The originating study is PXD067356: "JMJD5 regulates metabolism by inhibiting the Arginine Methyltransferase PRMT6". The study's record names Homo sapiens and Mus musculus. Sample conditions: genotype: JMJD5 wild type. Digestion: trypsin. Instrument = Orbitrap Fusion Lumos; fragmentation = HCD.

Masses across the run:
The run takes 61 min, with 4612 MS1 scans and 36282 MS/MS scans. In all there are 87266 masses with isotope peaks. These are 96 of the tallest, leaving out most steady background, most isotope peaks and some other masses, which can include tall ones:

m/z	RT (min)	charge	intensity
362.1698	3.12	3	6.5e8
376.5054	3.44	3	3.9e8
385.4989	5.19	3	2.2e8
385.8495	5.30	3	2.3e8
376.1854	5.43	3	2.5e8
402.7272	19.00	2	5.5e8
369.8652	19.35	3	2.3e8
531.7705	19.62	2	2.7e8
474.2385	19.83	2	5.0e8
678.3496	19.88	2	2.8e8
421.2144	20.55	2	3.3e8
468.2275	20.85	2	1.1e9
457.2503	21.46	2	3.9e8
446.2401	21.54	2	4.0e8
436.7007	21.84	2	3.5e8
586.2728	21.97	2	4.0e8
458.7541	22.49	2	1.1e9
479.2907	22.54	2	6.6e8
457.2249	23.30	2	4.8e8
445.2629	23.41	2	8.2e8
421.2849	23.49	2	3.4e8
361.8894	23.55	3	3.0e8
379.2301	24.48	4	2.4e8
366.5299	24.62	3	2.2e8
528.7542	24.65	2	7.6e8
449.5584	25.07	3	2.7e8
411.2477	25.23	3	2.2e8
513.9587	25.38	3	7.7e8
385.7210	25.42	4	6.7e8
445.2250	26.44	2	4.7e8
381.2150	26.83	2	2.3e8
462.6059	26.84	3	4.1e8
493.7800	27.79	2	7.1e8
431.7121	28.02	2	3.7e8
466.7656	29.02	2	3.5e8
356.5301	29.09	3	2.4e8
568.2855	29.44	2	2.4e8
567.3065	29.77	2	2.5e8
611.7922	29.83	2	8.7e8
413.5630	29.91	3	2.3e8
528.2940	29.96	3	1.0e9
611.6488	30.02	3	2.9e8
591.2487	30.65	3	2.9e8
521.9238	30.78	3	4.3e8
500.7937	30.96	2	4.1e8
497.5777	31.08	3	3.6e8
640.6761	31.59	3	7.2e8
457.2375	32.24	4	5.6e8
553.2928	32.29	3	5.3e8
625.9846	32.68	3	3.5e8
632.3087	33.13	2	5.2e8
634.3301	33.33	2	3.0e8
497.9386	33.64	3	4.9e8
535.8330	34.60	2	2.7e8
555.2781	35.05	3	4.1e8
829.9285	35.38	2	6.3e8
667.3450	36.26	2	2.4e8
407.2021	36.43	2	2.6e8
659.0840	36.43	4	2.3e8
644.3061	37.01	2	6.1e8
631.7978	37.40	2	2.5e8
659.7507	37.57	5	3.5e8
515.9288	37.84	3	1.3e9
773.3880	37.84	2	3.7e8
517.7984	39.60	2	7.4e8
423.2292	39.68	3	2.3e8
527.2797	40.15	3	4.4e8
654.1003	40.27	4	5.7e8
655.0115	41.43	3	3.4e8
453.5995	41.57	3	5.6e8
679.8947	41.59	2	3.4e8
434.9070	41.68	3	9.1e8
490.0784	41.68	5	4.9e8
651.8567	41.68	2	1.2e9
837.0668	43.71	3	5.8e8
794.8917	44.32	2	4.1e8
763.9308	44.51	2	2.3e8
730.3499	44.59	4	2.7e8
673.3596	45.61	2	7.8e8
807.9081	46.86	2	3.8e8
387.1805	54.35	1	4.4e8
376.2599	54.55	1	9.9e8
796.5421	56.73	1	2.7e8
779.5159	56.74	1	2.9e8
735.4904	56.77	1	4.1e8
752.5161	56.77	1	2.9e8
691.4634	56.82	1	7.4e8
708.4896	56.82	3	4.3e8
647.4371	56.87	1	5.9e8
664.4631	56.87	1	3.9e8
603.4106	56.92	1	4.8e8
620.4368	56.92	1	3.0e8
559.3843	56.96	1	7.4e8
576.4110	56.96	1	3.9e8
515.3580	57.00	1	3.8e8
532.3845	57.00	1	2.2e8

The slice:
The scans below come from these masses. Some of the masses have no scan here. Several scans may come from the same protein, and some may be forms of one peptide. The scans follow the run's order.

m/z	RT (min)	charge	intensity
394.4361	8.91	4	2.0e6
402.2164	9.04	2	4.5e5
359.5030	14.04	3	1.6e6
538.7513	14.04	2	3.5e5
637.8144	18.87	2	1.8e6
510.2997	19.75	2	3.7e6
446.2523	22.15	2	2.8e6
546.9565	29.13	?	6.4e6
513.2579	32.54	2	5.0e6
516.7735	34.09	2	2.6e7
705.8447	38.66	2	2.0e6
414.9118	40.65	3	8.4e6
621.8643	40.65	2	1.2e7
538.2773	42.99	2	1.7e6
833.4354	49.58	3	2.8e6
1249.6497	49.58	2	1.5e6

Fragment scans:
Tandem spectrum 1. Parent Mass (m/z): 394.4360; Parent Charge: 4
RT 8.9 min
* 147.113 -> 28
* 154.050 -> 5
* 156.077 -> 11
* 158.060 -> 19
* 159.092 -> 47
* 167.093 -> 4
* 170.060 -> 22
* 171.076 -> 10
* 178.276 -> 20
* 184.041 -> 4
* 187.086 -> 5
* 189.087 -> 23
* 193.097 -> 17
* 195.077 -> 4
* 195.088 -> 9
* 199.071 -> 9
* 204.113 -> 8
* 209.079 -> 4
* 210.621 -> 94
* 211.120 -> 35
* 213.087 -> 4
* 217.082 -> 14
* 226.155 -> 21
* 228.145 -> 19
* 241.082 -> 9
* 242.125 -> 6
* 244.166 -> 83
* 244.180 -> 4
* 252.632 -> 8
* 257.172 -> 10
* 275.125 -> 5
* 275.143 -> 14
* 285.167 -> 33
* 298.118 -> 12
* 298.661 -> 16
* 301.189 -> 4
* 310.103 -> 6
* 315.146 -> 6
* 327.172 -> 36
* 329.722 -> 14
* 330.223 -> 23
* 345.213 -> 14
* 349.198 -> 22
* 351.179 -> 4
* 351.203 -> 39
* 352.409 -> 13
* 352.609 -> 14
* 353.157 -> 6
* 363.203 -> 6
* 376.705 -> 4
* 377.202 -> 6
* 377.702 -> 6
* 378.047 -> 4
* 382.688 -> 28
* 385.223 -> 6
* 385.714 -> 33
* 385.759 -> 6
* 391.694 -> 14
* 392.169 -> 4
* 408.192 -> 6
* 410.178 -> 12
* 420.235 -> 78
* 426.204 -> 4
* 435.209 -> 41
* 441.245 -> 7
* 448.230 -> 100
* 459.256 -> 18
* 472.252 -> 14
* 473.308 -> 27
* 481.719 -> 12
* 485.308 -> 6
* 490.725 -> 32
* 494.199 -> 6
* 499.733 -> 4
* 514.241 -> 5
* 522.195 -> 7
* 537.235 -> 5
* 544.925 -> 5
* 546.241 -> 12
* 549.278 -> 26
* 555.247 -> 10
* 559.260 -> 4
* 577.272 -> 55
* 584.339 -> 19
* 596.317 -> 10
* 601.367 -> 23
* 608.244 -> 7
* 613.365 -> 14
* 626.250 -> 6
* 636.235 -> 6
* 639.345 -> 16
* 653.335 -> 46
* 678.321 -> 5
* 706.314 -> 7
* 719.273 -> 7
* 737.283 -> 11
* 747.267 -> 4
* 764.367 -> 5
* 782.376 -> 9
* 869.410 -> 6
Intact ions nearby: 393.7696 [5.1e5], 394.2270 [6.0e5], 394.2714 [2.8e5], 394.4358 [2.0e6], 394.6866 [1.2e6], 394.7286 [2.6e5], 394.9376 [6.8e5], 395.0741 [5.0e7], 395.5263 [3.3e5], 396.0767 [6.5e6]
Interpreted peaks: 147.113 [y(1)], 167.093 [int GH-CO], 189.087 [int ES-CO], 195.088 [int GH], 199.071 [int ES-H2O], 211.120 [b(2)-NH3], 217.082 [int ES], 226.155 [y(2)-H2O], 228.145 [b(2)], 244.166 [y(2)], 257.172 [a(3)], 285.167 [b(3)], 298.661 [y(5) 2+], 327.172 [y(6) 2+], 345.213 [y(3)], 353.157 [int HNT], 382.688 [y(7)-H2O 2+], 391.694 [y(7) 2+], 410.178 [int GHNT], 420.235 [a(4)], 426.204 [y(8)-H2O 2+], 435.209 [y(8) 2+], 441.245 [y(4)-H2O], 448.230 [b(4)], 459.256 [y(4)], 490.725 [y(9)-H2O 2+], 499.733 [y(9) 2+], 549.278 [a(5)], 555.247 [y(10)-H2O 2+], 559.260 [b(5)-H2O], 577.272 [b(5)], 596.317 [y(5)], 653.335 [y(6)], 678.321 [a(6)], 706.314 [b(6)], 764.367 [y(7)-H2O], 782.376 [y(7)], 869.410 [y(8)]
Potential peptides:
#1 ARGYEESEGHNTPK, 99%

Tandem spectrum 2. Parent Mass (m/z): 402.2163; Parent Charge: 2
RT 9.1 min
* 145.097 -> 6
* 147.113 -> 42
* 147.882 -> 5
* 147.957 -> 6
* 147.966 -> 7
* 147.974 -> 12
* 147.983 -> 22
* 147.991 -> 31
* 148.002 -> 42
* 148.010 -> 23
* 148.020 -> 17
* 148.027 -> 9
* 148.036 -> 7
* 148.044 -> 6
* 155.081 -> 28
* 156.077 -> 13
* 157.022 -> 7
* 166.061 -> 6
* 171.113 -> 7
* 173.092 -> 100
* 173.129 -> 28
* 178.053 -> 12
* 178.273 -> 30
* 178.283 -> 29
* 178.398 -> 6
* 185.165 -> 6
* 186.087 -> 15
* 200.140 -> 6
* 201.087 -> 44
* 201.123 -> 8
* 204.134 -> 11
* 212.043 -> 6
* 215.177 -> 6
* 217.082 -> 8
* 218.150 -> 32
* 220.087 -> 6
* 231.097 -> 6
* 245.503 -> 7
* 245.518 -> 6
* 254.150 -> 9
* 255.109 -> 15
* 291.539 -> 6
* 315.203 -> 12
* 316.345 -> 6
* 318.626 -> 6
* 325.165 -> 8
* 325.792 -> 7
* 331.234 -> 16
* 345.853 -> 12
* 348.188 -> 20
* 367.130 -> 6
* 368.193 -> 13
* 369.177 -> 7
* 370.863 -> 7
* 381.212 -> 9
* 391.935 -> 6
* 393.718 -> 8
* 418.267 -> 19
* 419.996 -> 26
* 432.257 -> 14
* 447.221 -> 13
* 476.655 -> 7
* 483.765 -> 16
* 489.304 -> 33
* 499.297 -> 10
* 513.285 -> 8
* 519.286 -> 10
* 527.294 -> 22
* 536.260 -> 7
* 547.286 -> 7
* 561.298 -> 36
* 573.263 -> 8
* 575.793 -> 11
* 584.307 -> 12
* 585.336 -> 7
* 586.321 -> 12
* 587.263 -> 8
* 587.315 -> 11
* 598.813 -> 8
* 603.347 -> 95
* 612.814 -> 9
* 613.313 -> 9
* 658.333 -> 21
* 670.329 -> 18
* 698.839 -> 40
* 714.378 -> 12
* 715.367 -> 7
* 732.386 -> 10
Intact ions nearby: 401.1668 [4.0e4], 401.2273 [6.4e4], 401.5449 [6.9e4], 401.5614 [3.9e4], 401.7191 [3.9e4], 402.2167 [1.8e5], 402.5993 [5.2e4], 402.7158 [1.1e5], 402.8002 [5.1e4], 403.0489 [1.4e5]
Interpreted peaks: 147.113 [y(1)], 173.092 [a(2)], 200.140 [y(2)-H2O], 201.087 [b(2)], 201.123 [y(2)-NH3], 218.150 [y(2)], 331.234 [y(3)], 418.267 [y(4)], 489.304 [y(5)], 585.336 [y(6)-H2O], 586.321 [y(6)-NH3], 603.347 [y(6)], 714.378 [y(7)-H2O], 715.367 [y(7)-NH3], 732.386 [y(7)]
Potential peptides:
#1 AENASLAK, 99%

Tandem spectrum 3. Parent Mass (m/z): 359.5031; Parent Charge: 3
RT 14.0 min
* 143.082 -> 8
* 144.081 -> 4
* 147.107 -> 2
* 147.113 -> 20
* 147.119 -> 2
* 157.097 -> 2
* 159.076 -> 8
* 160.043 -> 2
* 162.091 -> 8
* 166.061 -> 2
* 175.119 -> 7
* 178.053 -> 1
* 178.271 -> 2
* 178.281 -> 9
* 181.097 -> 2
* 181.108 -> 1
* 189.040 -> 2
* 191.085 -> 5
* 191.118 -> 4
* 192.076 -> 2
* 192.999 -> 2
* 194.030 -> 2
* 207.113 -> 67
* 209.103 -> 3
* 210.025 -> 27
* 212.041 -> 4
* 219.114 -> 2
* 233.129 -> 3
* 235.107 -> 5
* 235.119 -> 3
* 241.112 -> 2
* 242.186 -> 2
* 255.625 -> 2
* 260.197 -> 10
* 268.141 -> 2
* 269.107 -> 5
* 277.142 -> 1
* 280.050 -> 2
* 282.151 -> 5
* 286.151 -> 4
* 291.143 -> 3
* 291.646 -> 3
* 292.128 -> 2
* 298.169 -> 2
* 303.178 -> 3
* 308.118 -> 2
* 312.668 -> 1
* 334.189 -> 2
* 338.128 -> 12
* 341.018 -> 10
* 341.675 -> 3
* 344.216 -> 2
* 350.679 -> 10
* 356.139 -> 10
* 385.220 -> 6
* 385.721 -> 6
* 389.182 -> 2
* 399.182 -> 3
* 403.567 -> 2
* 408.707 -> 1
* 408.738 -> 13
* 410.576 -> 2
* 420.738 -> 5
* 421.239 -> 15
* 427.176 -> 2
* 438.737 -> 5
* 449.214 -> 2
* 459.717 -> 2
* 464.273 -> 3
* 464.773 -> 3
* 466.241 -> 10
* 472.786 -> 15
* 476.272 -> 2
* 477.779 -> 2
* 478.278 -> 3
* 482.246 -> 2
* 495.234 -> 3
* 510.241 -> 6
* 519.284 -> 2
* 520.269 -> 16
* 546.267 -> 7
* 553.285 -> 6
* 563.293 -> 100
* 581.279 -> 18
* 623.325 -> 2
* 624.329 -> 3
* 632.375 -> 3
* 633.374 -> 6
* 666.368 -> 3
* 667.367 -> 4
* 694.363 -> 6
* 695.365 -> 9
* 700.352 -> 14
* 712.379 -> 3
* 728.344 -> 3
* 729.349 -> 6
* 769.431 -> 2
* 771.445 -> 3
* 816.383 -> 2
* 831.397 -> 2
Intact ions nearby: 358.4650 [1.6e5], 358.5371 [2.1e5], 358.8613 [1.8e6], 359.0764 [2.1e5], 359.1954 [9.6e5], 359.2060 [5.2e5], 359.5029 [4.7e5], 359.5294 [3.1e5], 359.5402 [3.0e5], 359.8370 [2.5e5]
Interpreted peaks: 159.076 [b(2)], 175.119 [y(1)], 282.151 [y(4) 2+], 286.151 [y(2)-NH3], 303.178 [y(2)], 338.128 [int SMH-H2O], 350.679 [y(5) 2+], 356.139 [int SMH], 389.182 [int PYQ], 427.176 [int ASMH], 449.214 [y(3)-NH3], 459.717 [y(7) 2+], 466.241 [y(3)], 495.234 [y(8) 2+], 546.267 [y(4)-NH3], 563.293 [y(4)], 700.352 [y(5)], 831.397 [y(6)]
Potential peptides:
#1 SASMHPYQR, 99%

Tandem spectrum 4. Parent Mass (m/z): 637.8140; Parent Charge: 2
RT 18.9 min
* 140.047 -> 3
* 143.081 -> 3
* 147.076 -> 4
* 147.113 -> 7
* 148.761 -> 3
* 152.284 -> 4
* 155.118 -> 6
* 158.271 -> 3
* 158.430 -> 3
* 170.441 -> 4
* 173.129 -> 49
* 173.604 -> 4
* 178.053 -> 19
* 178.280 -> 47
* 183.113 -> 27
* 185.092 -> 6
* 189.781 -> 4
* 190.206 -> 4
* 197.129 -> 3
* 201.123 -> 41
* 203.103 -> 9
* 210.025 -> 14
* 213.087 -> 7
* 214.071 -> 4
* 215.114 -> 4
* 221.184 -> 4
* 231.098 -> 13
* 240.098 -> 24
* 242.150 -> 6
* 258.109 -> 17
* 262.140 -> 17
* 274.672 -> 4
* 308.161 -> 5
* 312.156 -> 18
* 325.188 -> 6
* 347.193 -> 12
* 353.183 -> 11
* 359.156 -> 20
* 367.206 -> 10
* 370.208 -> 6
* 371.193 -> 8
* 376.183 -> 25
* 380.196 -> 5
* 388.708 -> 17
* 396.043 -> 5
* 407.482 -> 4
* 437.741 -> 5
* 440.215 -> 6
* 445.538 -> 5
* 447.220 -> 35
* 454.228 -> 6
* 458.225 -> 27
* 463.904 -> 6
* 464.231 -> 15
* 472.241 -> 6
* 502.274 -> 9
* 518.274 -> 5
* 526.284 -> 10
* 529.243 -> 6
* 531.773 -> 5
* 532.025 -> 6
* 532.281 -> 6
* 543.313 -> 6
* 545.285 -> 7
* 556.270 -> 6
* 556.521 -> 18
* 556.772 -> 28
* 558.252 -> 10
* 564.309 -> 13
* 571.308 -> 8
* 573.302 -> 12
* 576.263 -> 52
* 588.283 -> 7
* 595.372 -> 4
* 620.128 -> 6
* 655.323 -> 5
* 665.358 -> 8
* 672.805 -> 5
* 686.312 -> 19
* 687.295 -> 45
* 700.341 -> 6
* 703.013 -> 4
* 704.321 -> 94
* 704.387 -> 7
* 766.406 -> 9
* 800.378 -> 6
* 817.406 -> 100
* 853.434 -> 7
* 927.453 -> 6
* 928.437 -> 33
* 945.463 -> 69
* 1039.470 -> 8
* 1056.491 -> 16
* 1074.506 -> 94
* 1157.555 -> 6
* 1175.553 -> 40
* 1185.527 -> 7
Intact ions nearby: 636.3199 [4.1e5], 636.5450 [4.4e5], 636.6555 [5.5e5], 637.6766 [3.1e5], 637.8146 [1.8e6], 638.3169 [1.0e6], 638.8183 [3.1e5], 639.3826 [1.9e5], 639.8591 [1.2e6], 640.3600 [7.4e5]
Interpreted peaks: 147.113 [y(1)], 173.129 [a(2)], 183.113 [b(2)-H2O], 201.123 [b(2)], 203.103 [int TE-CO], 213.087 [int TE-H2O], 231.098 [int TE], 240.098 [int EQ-H2O], 242.150 [int QI], 258.109 [int EQ], 262.140 [y(2)], 312.156 [b(3)-H2O], 353.183 [int EQI-H2O], 359.156 [y(3)-NH3], 370.208 [int QIQ], 371.193 [int EQI], 376.183 [y(3)], 440.215 [b(4)-H2O], 447.220 [y(4)], 458.225 [b(4)], 464.231 [y(8)-H2O 2+], 472.241 [int TEQI], 529.243 [y(9)-NH3 2+], 543.313 [a(5)], 558.252 [y(5)-H2O], 571.308 [b(5)], 576.263 [y(5)], 588.283 [y(10) 2+], 686.312 [y(6)-H2O], 687.295 [y(6)-NH3], 704.321 [y(6)], 800.378 [y(7)-NH3], 817.406 [y(7)], 927.453 [y(8)-H2O], 928.437 [y(8)-NH3], 945.463 [y(8)], 1056.491 [y(9)-H2O], 1074.506 [y(9)], 1157.555 [y(10)-H2O], 1175.553 [y(10)]
Potential peptides:
#1 VTEQIQEANDK, 99%

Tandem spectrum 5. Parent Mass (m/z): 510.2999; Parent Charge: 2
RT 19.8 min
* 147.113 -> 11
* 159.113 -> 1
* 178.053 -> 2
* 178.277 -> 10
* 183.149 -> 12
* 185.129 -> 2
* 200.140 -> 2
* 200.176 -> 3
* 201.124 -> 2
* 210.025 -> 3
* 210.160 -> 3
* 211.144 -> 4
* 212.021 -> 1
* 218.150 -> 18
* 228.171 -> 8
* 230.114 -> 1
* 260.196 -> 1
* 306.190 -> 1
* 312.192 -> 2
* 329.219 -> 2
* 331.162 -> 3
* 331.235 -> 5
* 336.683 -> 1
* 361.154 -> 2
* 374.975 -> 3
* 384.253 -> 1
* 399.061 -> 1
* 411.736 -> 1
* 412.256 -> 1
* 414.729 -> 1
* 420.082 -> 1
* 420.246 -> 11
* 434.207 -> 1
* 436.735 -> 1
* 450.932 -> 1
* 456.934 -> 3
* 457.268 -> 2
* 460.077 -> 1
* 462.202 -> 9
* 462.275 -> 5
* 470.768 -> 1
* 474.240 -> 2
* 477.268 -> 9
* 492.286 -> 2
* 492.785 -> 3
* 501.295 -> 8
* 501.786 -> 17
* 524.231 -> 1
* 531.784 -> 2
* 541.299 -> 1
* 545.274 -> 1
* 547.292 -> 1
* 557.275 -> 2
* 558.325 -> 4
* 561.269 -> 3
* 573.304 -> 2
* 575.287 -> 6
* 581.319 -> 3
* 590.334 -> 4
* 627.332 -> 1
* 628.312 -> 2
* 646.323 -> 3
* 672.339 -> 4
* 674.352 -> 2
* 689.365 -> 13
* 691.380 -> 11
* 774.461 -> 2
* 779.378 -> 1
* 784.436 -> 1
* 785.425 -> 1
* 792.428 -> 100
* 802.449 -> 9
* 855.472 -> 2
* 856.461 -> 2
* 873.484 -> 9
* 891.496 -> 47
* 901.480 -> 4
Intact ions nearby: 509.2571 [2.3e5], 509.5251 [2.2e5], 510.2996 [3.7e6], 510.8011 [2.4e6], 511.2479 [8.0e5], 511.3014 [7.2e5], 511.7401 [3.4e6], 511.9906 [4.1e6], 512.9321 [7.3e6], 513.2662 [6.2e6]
Interpreted peaks: 147.113 [y(1)], 185.129 [int IA], 200.140 [y(2)-H2O], 200.176 [a(2)], 201.124 [y(2)-NH3], 210.160 [b(2)-H2O], 211.144 [b(2)-NH3], 218.150 [y(2)], 228.171 [b(2)], 230.114 [int TQ], 312.192 [b(3)-NH3], 329.219 [b(3)], 331.162 [int TTQ], 331.235 [y(3)], 361.154 [int TQM], 412.256 [b(4)-H2O], 462.202 [int TTQM], 462.275 [y(4)], 474.240 [int TQMI], 501.295 [precursor-H2O 2+], 501.786 [precursor-NH3 2+], 541.299 [b(5)-NH3], 558.325 [b(5)], 573.304 [y(5)-NH3], 590.334 [y(5)], 672.339 [b(6)-NH3], 674.352 [y(6)-NH3], 689.365 [b(6)], 691.380 [y(6)], 774.461 [a(7)], 784.436 [b(7)-H2O], 785.425 [b(7)-NH3], 792.428 [y(7)], 802.449 [b(7)], 855.472 [b(8)-H2O], 856.461 [b(8)-NH3], 873.484 [b(8)], 891.496 [y(8)]
Potential peptides:
#1 KVTTQMIAK, 99%

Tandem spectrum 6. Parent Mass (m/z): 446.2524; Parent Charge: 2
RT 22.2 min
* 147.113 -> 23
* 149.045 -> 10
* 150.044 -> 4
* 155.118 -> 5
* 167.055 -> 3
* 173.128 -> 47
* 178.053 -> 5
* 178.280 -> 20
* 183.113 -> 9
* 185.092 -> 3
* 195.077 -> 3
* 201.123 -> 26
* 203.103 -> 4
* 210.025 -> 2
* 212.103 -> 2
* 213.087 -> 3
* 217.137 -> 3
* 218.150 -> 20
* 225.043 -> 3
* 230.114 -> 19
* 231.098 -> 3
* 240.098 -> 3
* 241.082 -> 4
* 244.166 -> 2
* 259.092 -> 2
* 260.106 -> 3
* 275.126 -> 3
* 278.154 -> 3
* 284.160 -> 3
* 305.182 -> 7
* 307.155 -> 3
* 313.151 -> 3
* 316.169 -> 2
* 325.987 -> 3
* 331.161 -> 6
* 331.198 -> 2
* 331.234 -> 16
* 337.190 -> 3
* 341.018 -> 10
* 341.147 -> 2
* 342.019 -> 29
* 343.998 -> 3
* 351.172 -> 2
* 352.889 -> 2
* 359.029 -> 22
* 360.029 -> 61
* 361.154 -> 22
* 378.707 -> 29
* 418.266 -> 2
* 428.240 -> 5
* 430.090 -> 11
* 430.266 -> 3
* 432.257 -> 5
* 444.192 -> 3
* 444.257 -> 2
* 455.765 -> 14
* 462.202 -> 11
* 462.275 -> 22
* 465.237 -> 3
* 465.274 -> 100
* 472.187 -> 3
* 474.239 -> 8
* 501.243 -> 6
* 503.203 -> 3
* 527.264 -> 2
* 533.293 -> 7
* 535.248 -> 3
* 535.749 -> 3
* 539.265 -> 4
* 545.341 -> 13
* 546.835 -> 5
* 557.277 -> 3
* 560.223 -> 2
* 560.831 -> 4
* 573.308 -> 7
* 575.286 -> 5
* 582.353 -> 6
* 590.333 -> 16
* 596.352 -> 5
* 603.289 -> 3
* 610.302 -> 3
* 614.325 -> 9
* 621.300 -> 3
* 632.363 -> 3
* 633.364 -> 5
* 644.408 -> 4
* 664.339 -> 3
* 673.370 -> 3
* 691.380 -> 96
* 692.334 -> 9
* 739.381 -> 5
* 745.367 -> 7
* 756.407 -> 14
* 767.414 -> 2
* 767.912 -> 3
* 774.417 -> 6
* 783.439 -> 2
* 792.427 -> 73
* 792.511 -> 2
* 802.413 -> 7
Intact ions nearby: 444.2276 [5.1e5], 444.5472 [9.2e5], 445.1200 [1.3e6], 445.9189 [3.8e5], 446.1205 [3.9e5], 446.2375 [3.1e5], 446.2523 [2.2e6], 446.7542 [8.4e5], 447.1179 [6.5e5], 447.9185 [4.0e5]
Against scan 5, the neutral mass is about 128.09 Da lighter. Shared peaks include scan 5's y(1), y(2), y(3), y(4), y(5), y(6) and y(7). Moved by the same mass: scan 5's b(3) to 201.123 (b(2) here).
Interpreted peaks: 147.113 [y(1)], 173.128 [a(2)], 183.113 [b(2)-H2O], 201.123 [b(2)], 218.150 [y(2)], 284.160 [b(3)-H2O], 313.151 [int TTQ-H2O], 316.169 [int MIA], 331.161 [int TTQ], 331.234 [y(3)], 337.190 [y(6)-H2O 2+], 361.154 [int TQM], 462.202 [int TTQM], 462.275 [y(4)], 474.239 [int TQMI], 573.308 [y(5)-NH3], 590.333 [y(5)], 673.370 [y(6)-H2O], 691.380 [y(6)], 774.417 [y(7)-H2O], 792.427 [y(7)]
Potential peptides:
#1 VTTQMIAK, 99%

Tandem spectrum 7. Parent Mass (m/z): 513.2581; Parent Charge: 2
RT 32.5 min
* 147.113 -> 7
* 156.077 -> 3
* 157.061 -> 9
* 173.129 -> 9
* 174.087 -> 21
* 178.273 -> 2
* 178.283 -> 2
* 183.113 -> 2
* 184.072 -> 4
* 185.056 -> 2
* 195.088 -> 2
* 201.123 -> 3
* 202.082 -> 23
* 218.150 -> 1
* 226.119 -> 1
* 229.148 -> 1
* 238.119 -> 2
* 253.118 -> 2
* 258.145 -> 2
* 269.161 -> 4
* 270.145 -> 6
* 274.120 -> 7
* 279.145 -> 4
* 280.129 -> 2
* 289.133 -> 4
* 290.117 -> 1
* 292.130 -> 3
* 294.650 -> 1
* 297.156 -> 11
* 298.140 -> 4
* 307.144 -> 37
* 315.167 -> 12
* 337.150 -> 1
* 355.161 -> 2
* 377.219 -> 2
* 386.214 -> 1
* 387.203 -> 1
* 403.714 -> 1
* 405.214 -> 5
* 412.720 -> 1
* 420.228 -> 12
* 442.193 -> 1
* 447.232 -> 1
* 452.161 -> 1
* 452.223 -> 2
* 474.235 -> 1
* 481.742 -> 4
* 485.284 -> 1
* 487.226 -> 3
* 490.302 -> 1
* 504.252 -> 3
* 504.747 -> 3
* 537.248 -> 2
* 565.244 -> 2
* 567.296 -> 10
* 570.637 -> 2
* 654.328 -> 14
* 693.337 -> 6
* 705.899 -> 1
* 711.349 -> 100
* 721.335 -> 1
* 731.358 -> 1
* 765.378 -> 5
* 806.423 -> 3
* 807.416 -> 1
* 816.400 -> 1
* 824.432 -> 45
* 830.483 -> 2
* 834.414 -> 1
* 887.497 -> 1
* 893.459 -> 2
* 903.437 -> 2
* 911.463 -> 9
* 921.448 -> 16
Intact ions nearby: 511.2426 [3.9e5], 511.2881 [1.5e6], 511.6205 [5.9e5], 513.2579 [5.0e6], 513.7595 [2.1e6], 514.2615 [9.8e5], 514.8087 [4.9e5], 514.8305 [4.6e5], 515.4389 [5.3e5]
Interpreted peaks: 147.113 [y(1)], 173.129 [int SL-CO], 174.087 [a(2)], 183.113 [int SL-H2O], 184.072 [b(2)-H2O], 185.056 [b(2)-NH3], 201.123 [int SL], 202.082 [b(2)], 258.145 [int SLG], 274.120 [int IC[Carbamidomethyl]], 289.133 [y(2)-H2O], 290.117 [y(2)-NH3], 292.130 [int GSF], 297.156 [b(3)-H2O], 298.140 [b(3)-NH3], 307.144 [y(2)], 315.167 [b(3)], 355.161 [b(4)-NH3], 403.714 [y(7)-H2O 2+], 405.214 [int LGSF], 412.720 [y(7) 2+], 420.228 [y(3)], 442.193 [b(5)-NH3], 447.232 [y(8)-H2O 2+], 504.252 [precursor-H2O 2+], 504.747 [precursor-NH3 2+], 567.296 [y(4)], 654.328 [y(5)], 693.337 [y(6)-H2O], 711.349 [y(6)], 806.423 [y(7)-H2O], 824.432 [y(7)], 893.459 [y(8)-H2O], 911.463 [y(8)]
Potential peptides:
#1 NSLGSFIC[Carbamidomethyl]K, 99%

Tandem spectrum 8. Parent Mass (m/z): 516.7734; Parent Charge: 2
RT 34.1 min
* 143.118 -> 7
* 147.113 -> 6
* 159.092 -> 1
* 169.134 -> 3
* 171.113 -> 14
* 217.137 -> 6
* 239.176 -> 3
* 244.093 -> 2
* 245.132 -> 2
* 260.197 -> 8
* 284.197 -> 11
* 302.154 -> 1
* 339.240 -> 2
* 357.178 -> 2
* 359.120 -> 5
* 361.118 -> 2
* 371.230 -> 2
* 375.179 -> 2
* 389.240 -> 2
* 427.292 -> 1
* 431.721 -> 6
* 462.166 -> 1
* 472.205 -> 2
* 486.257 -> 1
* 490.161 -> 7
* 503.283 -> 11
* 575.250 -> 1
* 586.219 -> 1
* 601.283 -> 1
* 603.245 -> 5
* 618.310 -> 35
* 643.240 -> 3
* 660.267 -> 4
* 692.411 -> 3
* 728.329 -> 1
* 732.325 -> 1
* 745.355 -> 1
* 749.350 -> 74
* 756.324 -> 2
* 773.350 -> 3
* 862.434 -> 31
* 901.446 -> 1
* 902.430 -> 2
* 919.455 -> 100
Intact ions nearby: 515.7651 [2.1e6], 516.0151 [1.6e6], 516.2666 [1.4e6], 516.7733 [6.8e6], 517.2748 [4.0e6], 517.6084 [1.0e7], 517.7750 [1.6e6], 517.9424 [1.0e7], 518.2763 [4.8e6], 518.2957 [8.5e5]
Interpreted peaks: 143.118 [a(2)], 147.113 [y(1)], 171.113 [b(2)], 217.137 [int LM-CO], 244.093 [int NE], 245.132 [int LM], 260.197 [y(2)], 284.197 [b(3)], 302.154 [int GLM], 357.178 [int NEI], 359.120 [int DNE], 361.118 [int MDN], 371.230 [y(3)-H2O], 375.179 [y(6) 2+], 389.240 [y(3)], 431.721 [y(7) 2+], 472.205 [int DNEI], 486.257 [y(4)-NH3], 490.161 [int MDNE], 503.283 [y(4)], 601.283 [y(5)-NH3], 618.310 [y(5)], 732.325 [y(6)-NH3], 745.355 [a(7)], 749.350 [y(6)], 756.324 [b(7)-NH3], 773.350 [b(7)], 862.434 [y(7)], 901.446 [y(8)-H2O], 902.430 [y(8)-NH3], 919.455 [y(8)]
Potential peptides:
#1 LGLMDNEIK, 99%

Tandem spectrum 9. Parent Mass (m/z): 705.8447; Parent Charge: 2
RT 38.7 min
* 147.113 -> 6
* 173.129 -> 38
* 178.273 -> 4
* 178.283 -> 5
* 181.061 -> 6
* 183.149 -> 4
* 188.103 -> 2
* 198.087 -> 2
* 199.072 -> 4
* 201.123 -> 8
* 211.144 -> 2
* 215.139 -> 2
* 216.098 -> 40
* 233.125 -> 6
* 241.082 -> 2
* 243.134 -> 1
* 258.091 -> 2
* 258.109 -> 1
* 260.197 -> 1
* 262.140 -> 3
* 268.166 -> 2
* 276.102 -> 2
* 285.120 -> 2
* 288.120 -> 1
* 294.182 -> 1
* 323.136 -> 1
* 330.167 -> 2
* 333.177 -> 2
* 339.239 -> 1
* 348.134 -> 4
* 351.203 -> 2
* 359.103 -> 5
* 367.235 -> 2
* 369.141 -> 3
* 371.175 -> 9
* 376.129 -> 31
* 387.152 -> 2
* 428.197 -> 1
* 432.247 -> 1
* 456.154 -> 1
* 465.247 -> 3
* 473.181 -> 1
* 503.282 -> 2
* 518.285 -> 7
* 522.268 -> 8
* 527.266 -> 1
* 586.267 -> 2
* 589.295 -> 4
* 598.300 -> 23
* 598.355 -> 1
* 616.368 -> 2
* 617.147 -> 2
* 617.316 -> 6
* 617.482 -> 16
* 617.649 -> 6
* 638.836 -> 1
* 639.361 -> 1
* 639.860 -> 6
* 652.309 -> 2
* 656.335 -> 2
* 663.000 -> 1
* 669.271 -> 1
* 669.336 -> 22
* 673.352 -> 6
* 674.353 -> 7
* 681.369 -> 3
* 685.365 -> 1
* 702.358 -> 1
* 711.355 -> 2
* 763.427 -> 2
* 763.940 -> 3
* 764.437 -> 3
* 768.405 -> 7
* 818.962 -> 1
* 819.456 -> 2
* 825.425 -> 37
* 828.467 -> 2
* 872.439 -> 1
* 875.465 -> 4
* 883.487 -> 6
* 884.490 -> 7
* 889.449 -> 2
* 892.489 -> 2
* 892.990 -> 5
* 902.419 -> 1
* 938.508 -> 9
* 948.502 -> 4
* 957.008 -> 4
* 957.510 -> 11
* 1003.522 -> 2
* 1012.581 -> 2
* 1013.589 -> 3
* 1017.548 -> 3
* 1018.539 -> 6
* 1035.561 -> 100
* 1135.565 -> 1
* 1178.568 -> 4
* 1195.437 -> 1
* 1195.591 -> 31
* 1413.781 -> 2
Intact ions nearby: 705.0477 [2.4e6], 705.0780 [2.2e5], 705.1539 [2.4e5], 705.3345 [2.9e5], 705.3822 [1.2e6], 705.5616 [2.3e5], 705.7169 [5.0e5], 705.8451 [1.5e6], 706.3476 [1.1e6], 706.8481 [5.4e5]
Interpreted peaks: 147.113 [y(1)], 183.149 [int PI-CO], 188.103 [a(2)], 198.087 [b(2)-H2O], 199.072 [b(2)-NH3], 211.144 [int PI], 216.098 [b(2)], 258.091 [int C[Carbamidomethyl]P], 268.166 [int PIG], 294.182 [y(2)], 348.134 [a(3)], 351.203 [y(3)], 359.103 [b(3)-NH3], 367.235 [int PIGV], 371.175 [int C[Carbamidomethyl]PI], 376.129 [b(3)], 428.197 [int C[Carbamidomethyl]PIG], 456.154 [b(4)-NH3], 465.247 [y(4)], 473.181 [b(4)], 518.285 [y(10) 2+], 522.268 [y(5)], 586.267 [b(5)], 598.300 [y(11) 2+], 652.309 [y(6)-NH3], 669.336 [y(6)], 768.405 [y(7)], 825.425 [y(8)], 938.508 [y(9)], 1018.539 [y(10)-NH3], 1035.561 [y(10)], 1178.568 [y(11)-NH3], 1195.591 [y(11)]
Potential peptides:
#1 SQC[Carbamidomethyl]PIGVFGNGFK, 99%
Probably co-isolated: SGMMQC[Carbamidomethyl]VIAVADK (2+), giving 262.140 [y(2)], 276.102 [b(3)], 333.177 [y(3)], 432.247 [y(4)], 503.282 [y(5)], 616.368 [y(6)], 875.465 [y(8)], 1003.522 [y(9)]

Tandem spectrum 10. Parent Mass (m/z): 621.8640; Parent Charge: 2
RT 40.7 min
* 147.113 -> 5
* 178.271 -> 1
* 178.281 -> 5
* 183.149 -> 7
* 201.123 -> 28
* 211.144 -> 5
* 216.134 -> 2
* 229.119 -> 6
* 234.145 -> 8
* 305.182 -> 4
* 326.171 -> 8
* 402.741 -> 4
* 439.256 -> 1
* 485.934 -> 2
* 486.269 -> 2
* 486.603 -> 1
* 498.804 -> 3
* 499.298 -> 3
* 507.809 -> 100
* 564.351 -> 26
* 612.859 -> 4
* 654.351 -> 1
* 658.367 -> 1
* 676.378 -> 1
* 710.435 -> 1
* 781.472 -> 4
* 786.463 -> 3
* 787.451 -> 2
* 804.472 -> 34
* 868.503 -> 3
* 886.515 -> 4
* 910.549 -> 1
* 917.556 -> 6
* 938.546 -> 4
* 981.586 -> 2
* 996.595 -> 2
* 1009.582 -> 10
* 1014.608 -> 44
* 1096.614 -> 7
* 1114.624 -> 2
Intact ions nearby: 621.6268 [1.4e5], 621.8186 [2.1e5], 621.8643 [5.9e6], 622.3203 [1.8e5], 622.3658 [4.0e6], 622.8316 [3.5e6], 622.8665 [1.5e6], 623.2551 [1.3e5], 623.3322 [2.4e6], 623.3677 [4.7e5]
Interpreted peaks: 147.113 [y(1)], 183.149 [int LP-CO], 201.123 [a(2)], 211.144 [int LP], 216.134 [y(2)-H2O], 229.119 [b(2)], 234.145 [y(2)], 305.182 [y(3)], 326.171 [b(3)], 402.741 [y(7) 2+], 439.256 [b(4)], 498.804 [y(9)-H2O 2+], 499.298 [y(9)-NH3 2+], 507.809 [y(9) 2+], 564.351 [y(10) 2+], 612.859 [precursor-H2O 2+], 658.367 [int PRFVAS], 710.435 [int PLPRFV], 786.463 [y(7)-H2O], 787.451 [y(7)-NH3], 804.472 [y(7)], 910.549 [a(8)], 917.556 [y(8)], 938.546 [b(8)], 981.586 [a(9)], 996.595 [y(9)-H2O], 1009.582 [b(9)], 1014.608 [y(9)], 1096.614 [b(10)]
Potential peptides:
#1 DLPLPRFVASK, 99%

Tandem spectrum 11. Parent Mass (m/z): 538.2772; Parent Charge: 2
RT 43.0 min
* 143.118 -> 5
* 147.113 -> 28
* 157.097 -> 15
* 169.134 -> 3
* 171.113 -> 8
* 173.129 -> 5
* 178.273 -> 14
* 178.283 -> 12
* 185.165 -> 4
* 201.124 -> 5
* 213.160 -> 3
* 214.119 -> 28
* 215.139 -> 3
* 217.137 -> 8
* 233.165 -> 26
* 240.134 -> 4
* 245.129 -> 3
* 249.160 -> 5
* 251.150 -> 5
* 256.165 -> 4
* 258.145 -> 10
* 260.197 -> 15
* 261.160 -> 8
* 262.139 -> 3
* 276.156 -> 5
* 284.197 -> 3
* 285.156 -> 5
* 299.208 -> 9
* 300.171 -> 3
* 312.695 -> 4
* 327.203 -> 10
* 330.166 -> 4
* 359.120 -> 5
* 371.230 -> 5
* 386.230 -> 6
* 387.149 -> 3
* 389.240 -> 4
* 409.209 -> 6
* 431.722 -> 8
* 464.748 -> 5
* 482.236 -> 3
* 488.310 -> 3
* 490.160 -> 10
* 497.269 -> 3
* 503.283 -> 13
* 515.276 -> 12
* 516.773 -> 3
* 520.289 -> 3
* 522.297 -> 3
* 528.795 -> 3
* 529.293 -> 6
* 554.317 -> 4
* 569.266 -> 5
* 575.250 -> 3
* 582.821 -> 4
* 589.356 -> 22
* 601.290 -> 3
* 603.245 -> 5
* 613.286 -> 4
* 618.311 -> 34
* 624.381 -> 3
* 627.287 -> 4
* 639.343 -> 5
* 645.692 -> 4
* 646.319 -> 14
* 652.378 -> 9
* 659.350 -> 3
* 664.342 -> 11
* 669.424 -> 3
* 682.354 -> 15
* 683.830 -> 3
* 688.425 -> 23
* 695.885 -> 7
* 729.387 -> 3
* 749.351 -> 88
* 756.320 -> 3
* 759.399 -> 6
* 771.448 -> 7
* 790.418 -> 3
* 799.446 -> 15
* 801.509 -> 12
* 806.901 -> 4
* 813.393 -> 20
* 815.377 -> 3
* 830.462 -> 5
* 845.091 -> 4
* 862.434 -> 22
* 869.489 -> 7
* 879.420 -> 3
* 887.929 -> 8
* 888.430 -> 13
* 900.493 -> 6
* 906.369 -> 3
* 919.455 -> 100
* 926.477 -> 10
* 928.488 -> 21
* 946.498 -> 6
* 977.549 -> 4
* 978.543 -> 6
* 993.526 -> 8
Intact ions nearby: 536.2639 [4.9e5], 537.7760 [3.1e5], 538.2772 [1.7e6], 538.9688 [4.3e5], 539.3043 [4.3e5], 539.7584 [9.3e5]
Relative to scan 8, the neutral mass is about 43.01 Da heavier. Recurring here: scan 8's y(2), y(3), y(4), y(5), y(6), y(7), y(7) 2+ and y(8). Shifted by that mass: scan 8's b(2) to 214.119, b(3) to 327.203.
Interpreted peaks: 143.118 [int GL-CO], 147.113 [y(1)], 157.097 [b(1)], 171.113 [int GL], 214.119 [b(2)], 260.197 [y(2)], 299.208 [a(3)], 327.203 [b(3)], 359.120 [int DNE], 371.230 [y(3)-H2O], 389.240 [y(3)], 431.722 [y(7) 2+], 490.160 [int MDNE], 503.283 [y(4)], 618.311 [y(5)], 749.351 [y(6)], 862.434 [y(7)], 919.455 [y(8)]
Potential peptides:
#1 [Carbamyl]-LGLMDNEIK, 85%

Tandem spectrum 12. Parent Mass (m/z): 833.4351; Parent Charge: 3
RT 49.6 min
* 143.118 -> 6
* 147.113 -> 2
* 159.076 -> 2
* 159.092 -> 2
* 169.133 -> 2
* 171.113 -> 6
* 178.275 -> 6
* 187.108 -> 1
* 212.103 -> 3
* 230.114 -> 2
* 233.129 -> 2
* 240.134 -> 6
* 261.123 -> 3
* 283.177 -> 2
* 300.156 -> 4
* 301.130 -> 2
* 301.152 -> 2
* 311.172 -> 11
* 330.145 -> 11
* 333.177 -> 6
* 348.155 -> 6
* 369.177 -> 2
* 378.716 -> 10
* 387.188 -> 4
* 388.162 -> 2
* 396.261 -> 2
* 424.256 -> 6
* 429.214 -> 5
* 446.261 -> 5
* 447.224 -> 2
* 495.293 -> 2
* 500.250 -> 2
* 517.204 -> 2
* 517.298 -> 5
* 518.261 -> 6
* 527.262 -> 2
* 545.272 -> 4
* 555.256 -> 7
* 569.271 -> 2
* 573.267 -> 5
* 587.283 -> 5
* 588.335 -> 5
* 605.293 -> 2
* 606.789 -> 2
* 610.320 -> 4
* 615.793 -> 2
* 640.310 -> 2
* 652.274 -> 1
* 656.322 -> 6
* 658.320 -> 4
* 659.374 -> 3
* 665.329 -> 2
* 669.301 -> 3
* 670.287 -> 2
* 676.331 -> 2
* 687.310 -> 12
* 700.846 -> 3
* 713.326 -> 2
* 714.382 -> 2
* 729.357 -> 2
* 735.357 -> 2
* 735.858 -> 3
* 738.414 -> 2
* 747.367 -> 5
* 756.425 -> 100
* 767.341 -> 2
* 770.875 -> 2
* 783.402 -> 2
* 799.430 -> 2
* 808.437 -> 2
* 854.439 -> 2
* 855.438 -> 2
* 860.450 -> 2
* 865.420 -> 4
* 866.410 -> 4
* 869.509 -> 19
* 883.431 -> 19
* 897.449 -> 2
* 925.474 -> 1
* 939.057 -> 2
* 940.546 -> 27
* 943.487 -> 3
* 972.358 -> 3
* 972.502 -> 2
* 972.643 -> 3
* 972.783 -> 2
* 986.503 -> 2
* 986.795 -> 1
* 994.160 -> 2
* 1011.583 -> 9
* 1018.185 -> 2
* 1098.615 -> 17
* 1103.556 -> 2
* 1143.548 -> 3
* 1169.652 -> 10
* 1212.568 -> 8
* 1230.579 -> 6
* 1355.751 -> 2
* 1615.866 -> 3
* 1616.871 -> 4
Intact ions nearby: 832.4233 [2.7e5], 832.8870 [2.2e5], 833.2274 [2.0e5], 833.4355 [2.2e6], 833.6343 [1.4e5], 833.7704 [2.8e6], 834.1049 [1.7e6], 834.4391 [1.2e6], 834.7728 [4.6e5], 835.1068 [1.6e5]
Interpreted peaks: 143.118 [a(2)], 147.113 [y(1)], 159.076 [int AS], 159.092 [W immonium], 171.113 [b(2)], 187.108 [int SV], 212.103 [int NP], 230.114 [int ASA], 233.129 [int PY-CO], 240.134 [int PAA], 261.123 [int PY], 300.156 [b(3)], 301.130 [int WN], 301.152 [int ASAA], 311.172 [int NPV], 330.145 [int PYS-H2O], 333.177 [y(3)], 348.155 [int PYS], 369.177 [b(4)-H2O], 378.716 [y(8) 2+], 387.188 [b(4)], 388.162 [int SWN], 424.256 [int PAAAI], 446.261 [y(4)], 447.224 [int VPYS], 517.204 [int ESWN], 517.298 [y(5)], 518.261 [int PYSVA], 545.272 [a(5)], 555.256 [b(5)-H2O], 573.267 [b(5)], 588.335 [y(6)], 605.293 [int PYSVAS], 659.374 [y(7)], 669.301 [b(6)-H2O], 670.287 [b(6)-NH3], 687.310 [b(6)], 738.414 [y(8)-H2O], 756.425 [y(8)], 767.341 [b(7)-NH3], 799.430 [y(17)-H2O 2+], 808.437 [y(17) 2+], 855.438 [a(8)], 865.420 [b(8)-H2O], 866.410 [b(8)-NH3], 869.509 [y(9)], 883.431 [b(8)], 940.546 [y(10)], 1011.583 [y(11)], 1098.615 [y(12)], 1143.548 [b(10)], 1169.652 [y(13)], 1212.568 [b(11)-H2O], 1230.579 [b(11)], 1355.751 [y(15)], 1615.866 [y(17)], 1616.871 [y(17) iso1]
Potential peptides:
#1 AVESWNPVPYSVASAAIPAAAIGEK, 99%

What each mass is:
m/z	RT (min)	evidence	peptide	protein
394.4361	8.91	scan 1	ARGYEESEGHNTPK	MORC4
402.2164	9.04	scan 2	AENASLAK	CPAP
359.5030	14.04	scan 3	SASMHPYQR	MED8
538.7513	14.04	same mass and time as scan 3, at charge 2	SASMHPYQR	MED8
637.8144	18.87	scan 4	VTEQIQEANDK	CPAP
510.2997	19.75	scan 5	KVTTQMIAK	MORC4
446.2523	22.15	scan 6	VTTQMIAK	MORC4
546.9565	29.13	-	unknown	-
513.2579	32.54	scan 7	NSLGSFIC[Carbamidomethyl]K	MED8
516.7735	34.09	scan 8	LGLMDNEIK	TNFRSF10B
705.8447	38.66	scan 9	SQC[Carbamidomethyl]PIGVFGNGFK	MORC4
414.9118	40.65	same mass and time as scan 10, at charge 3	DLPLPRFVASK	REPS1
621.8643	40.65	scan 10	DLPLPRFVASK	REPS1
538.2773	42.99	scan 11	[Carbamyl]-LGLMDNEIK	TNFRSF10B
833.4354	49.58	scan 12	AVESWNPVPYSVASAAIPAAAIGEK	MORC4
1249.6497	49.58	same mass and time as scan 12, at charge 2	AVESWNPVPYSVASAAIPAAAIGEK	MORC4

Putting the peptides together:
- Scans 1, 5, 6, 9 and 12: 5 peptides of MORC family CW-type zinc finger protein 4 (MORC4, Q8TE76). These scans cover residues 114-126, 289-297 and 724-762 of its 937 residues.
- Scans 2 and 4: 2 peptides of Centrosomal P4.1-associated protein (CPAP, Q9HC77). These scans cover residues 298-308 and 922-929 of its 1338 residues.
- Scans 3 and 7: 2 peptides of Mediator of RNA polymerase II transcription subunit 8 (MED8, Q96G25). These scans cover residues 24-32 and 260-268 of its 268 residues.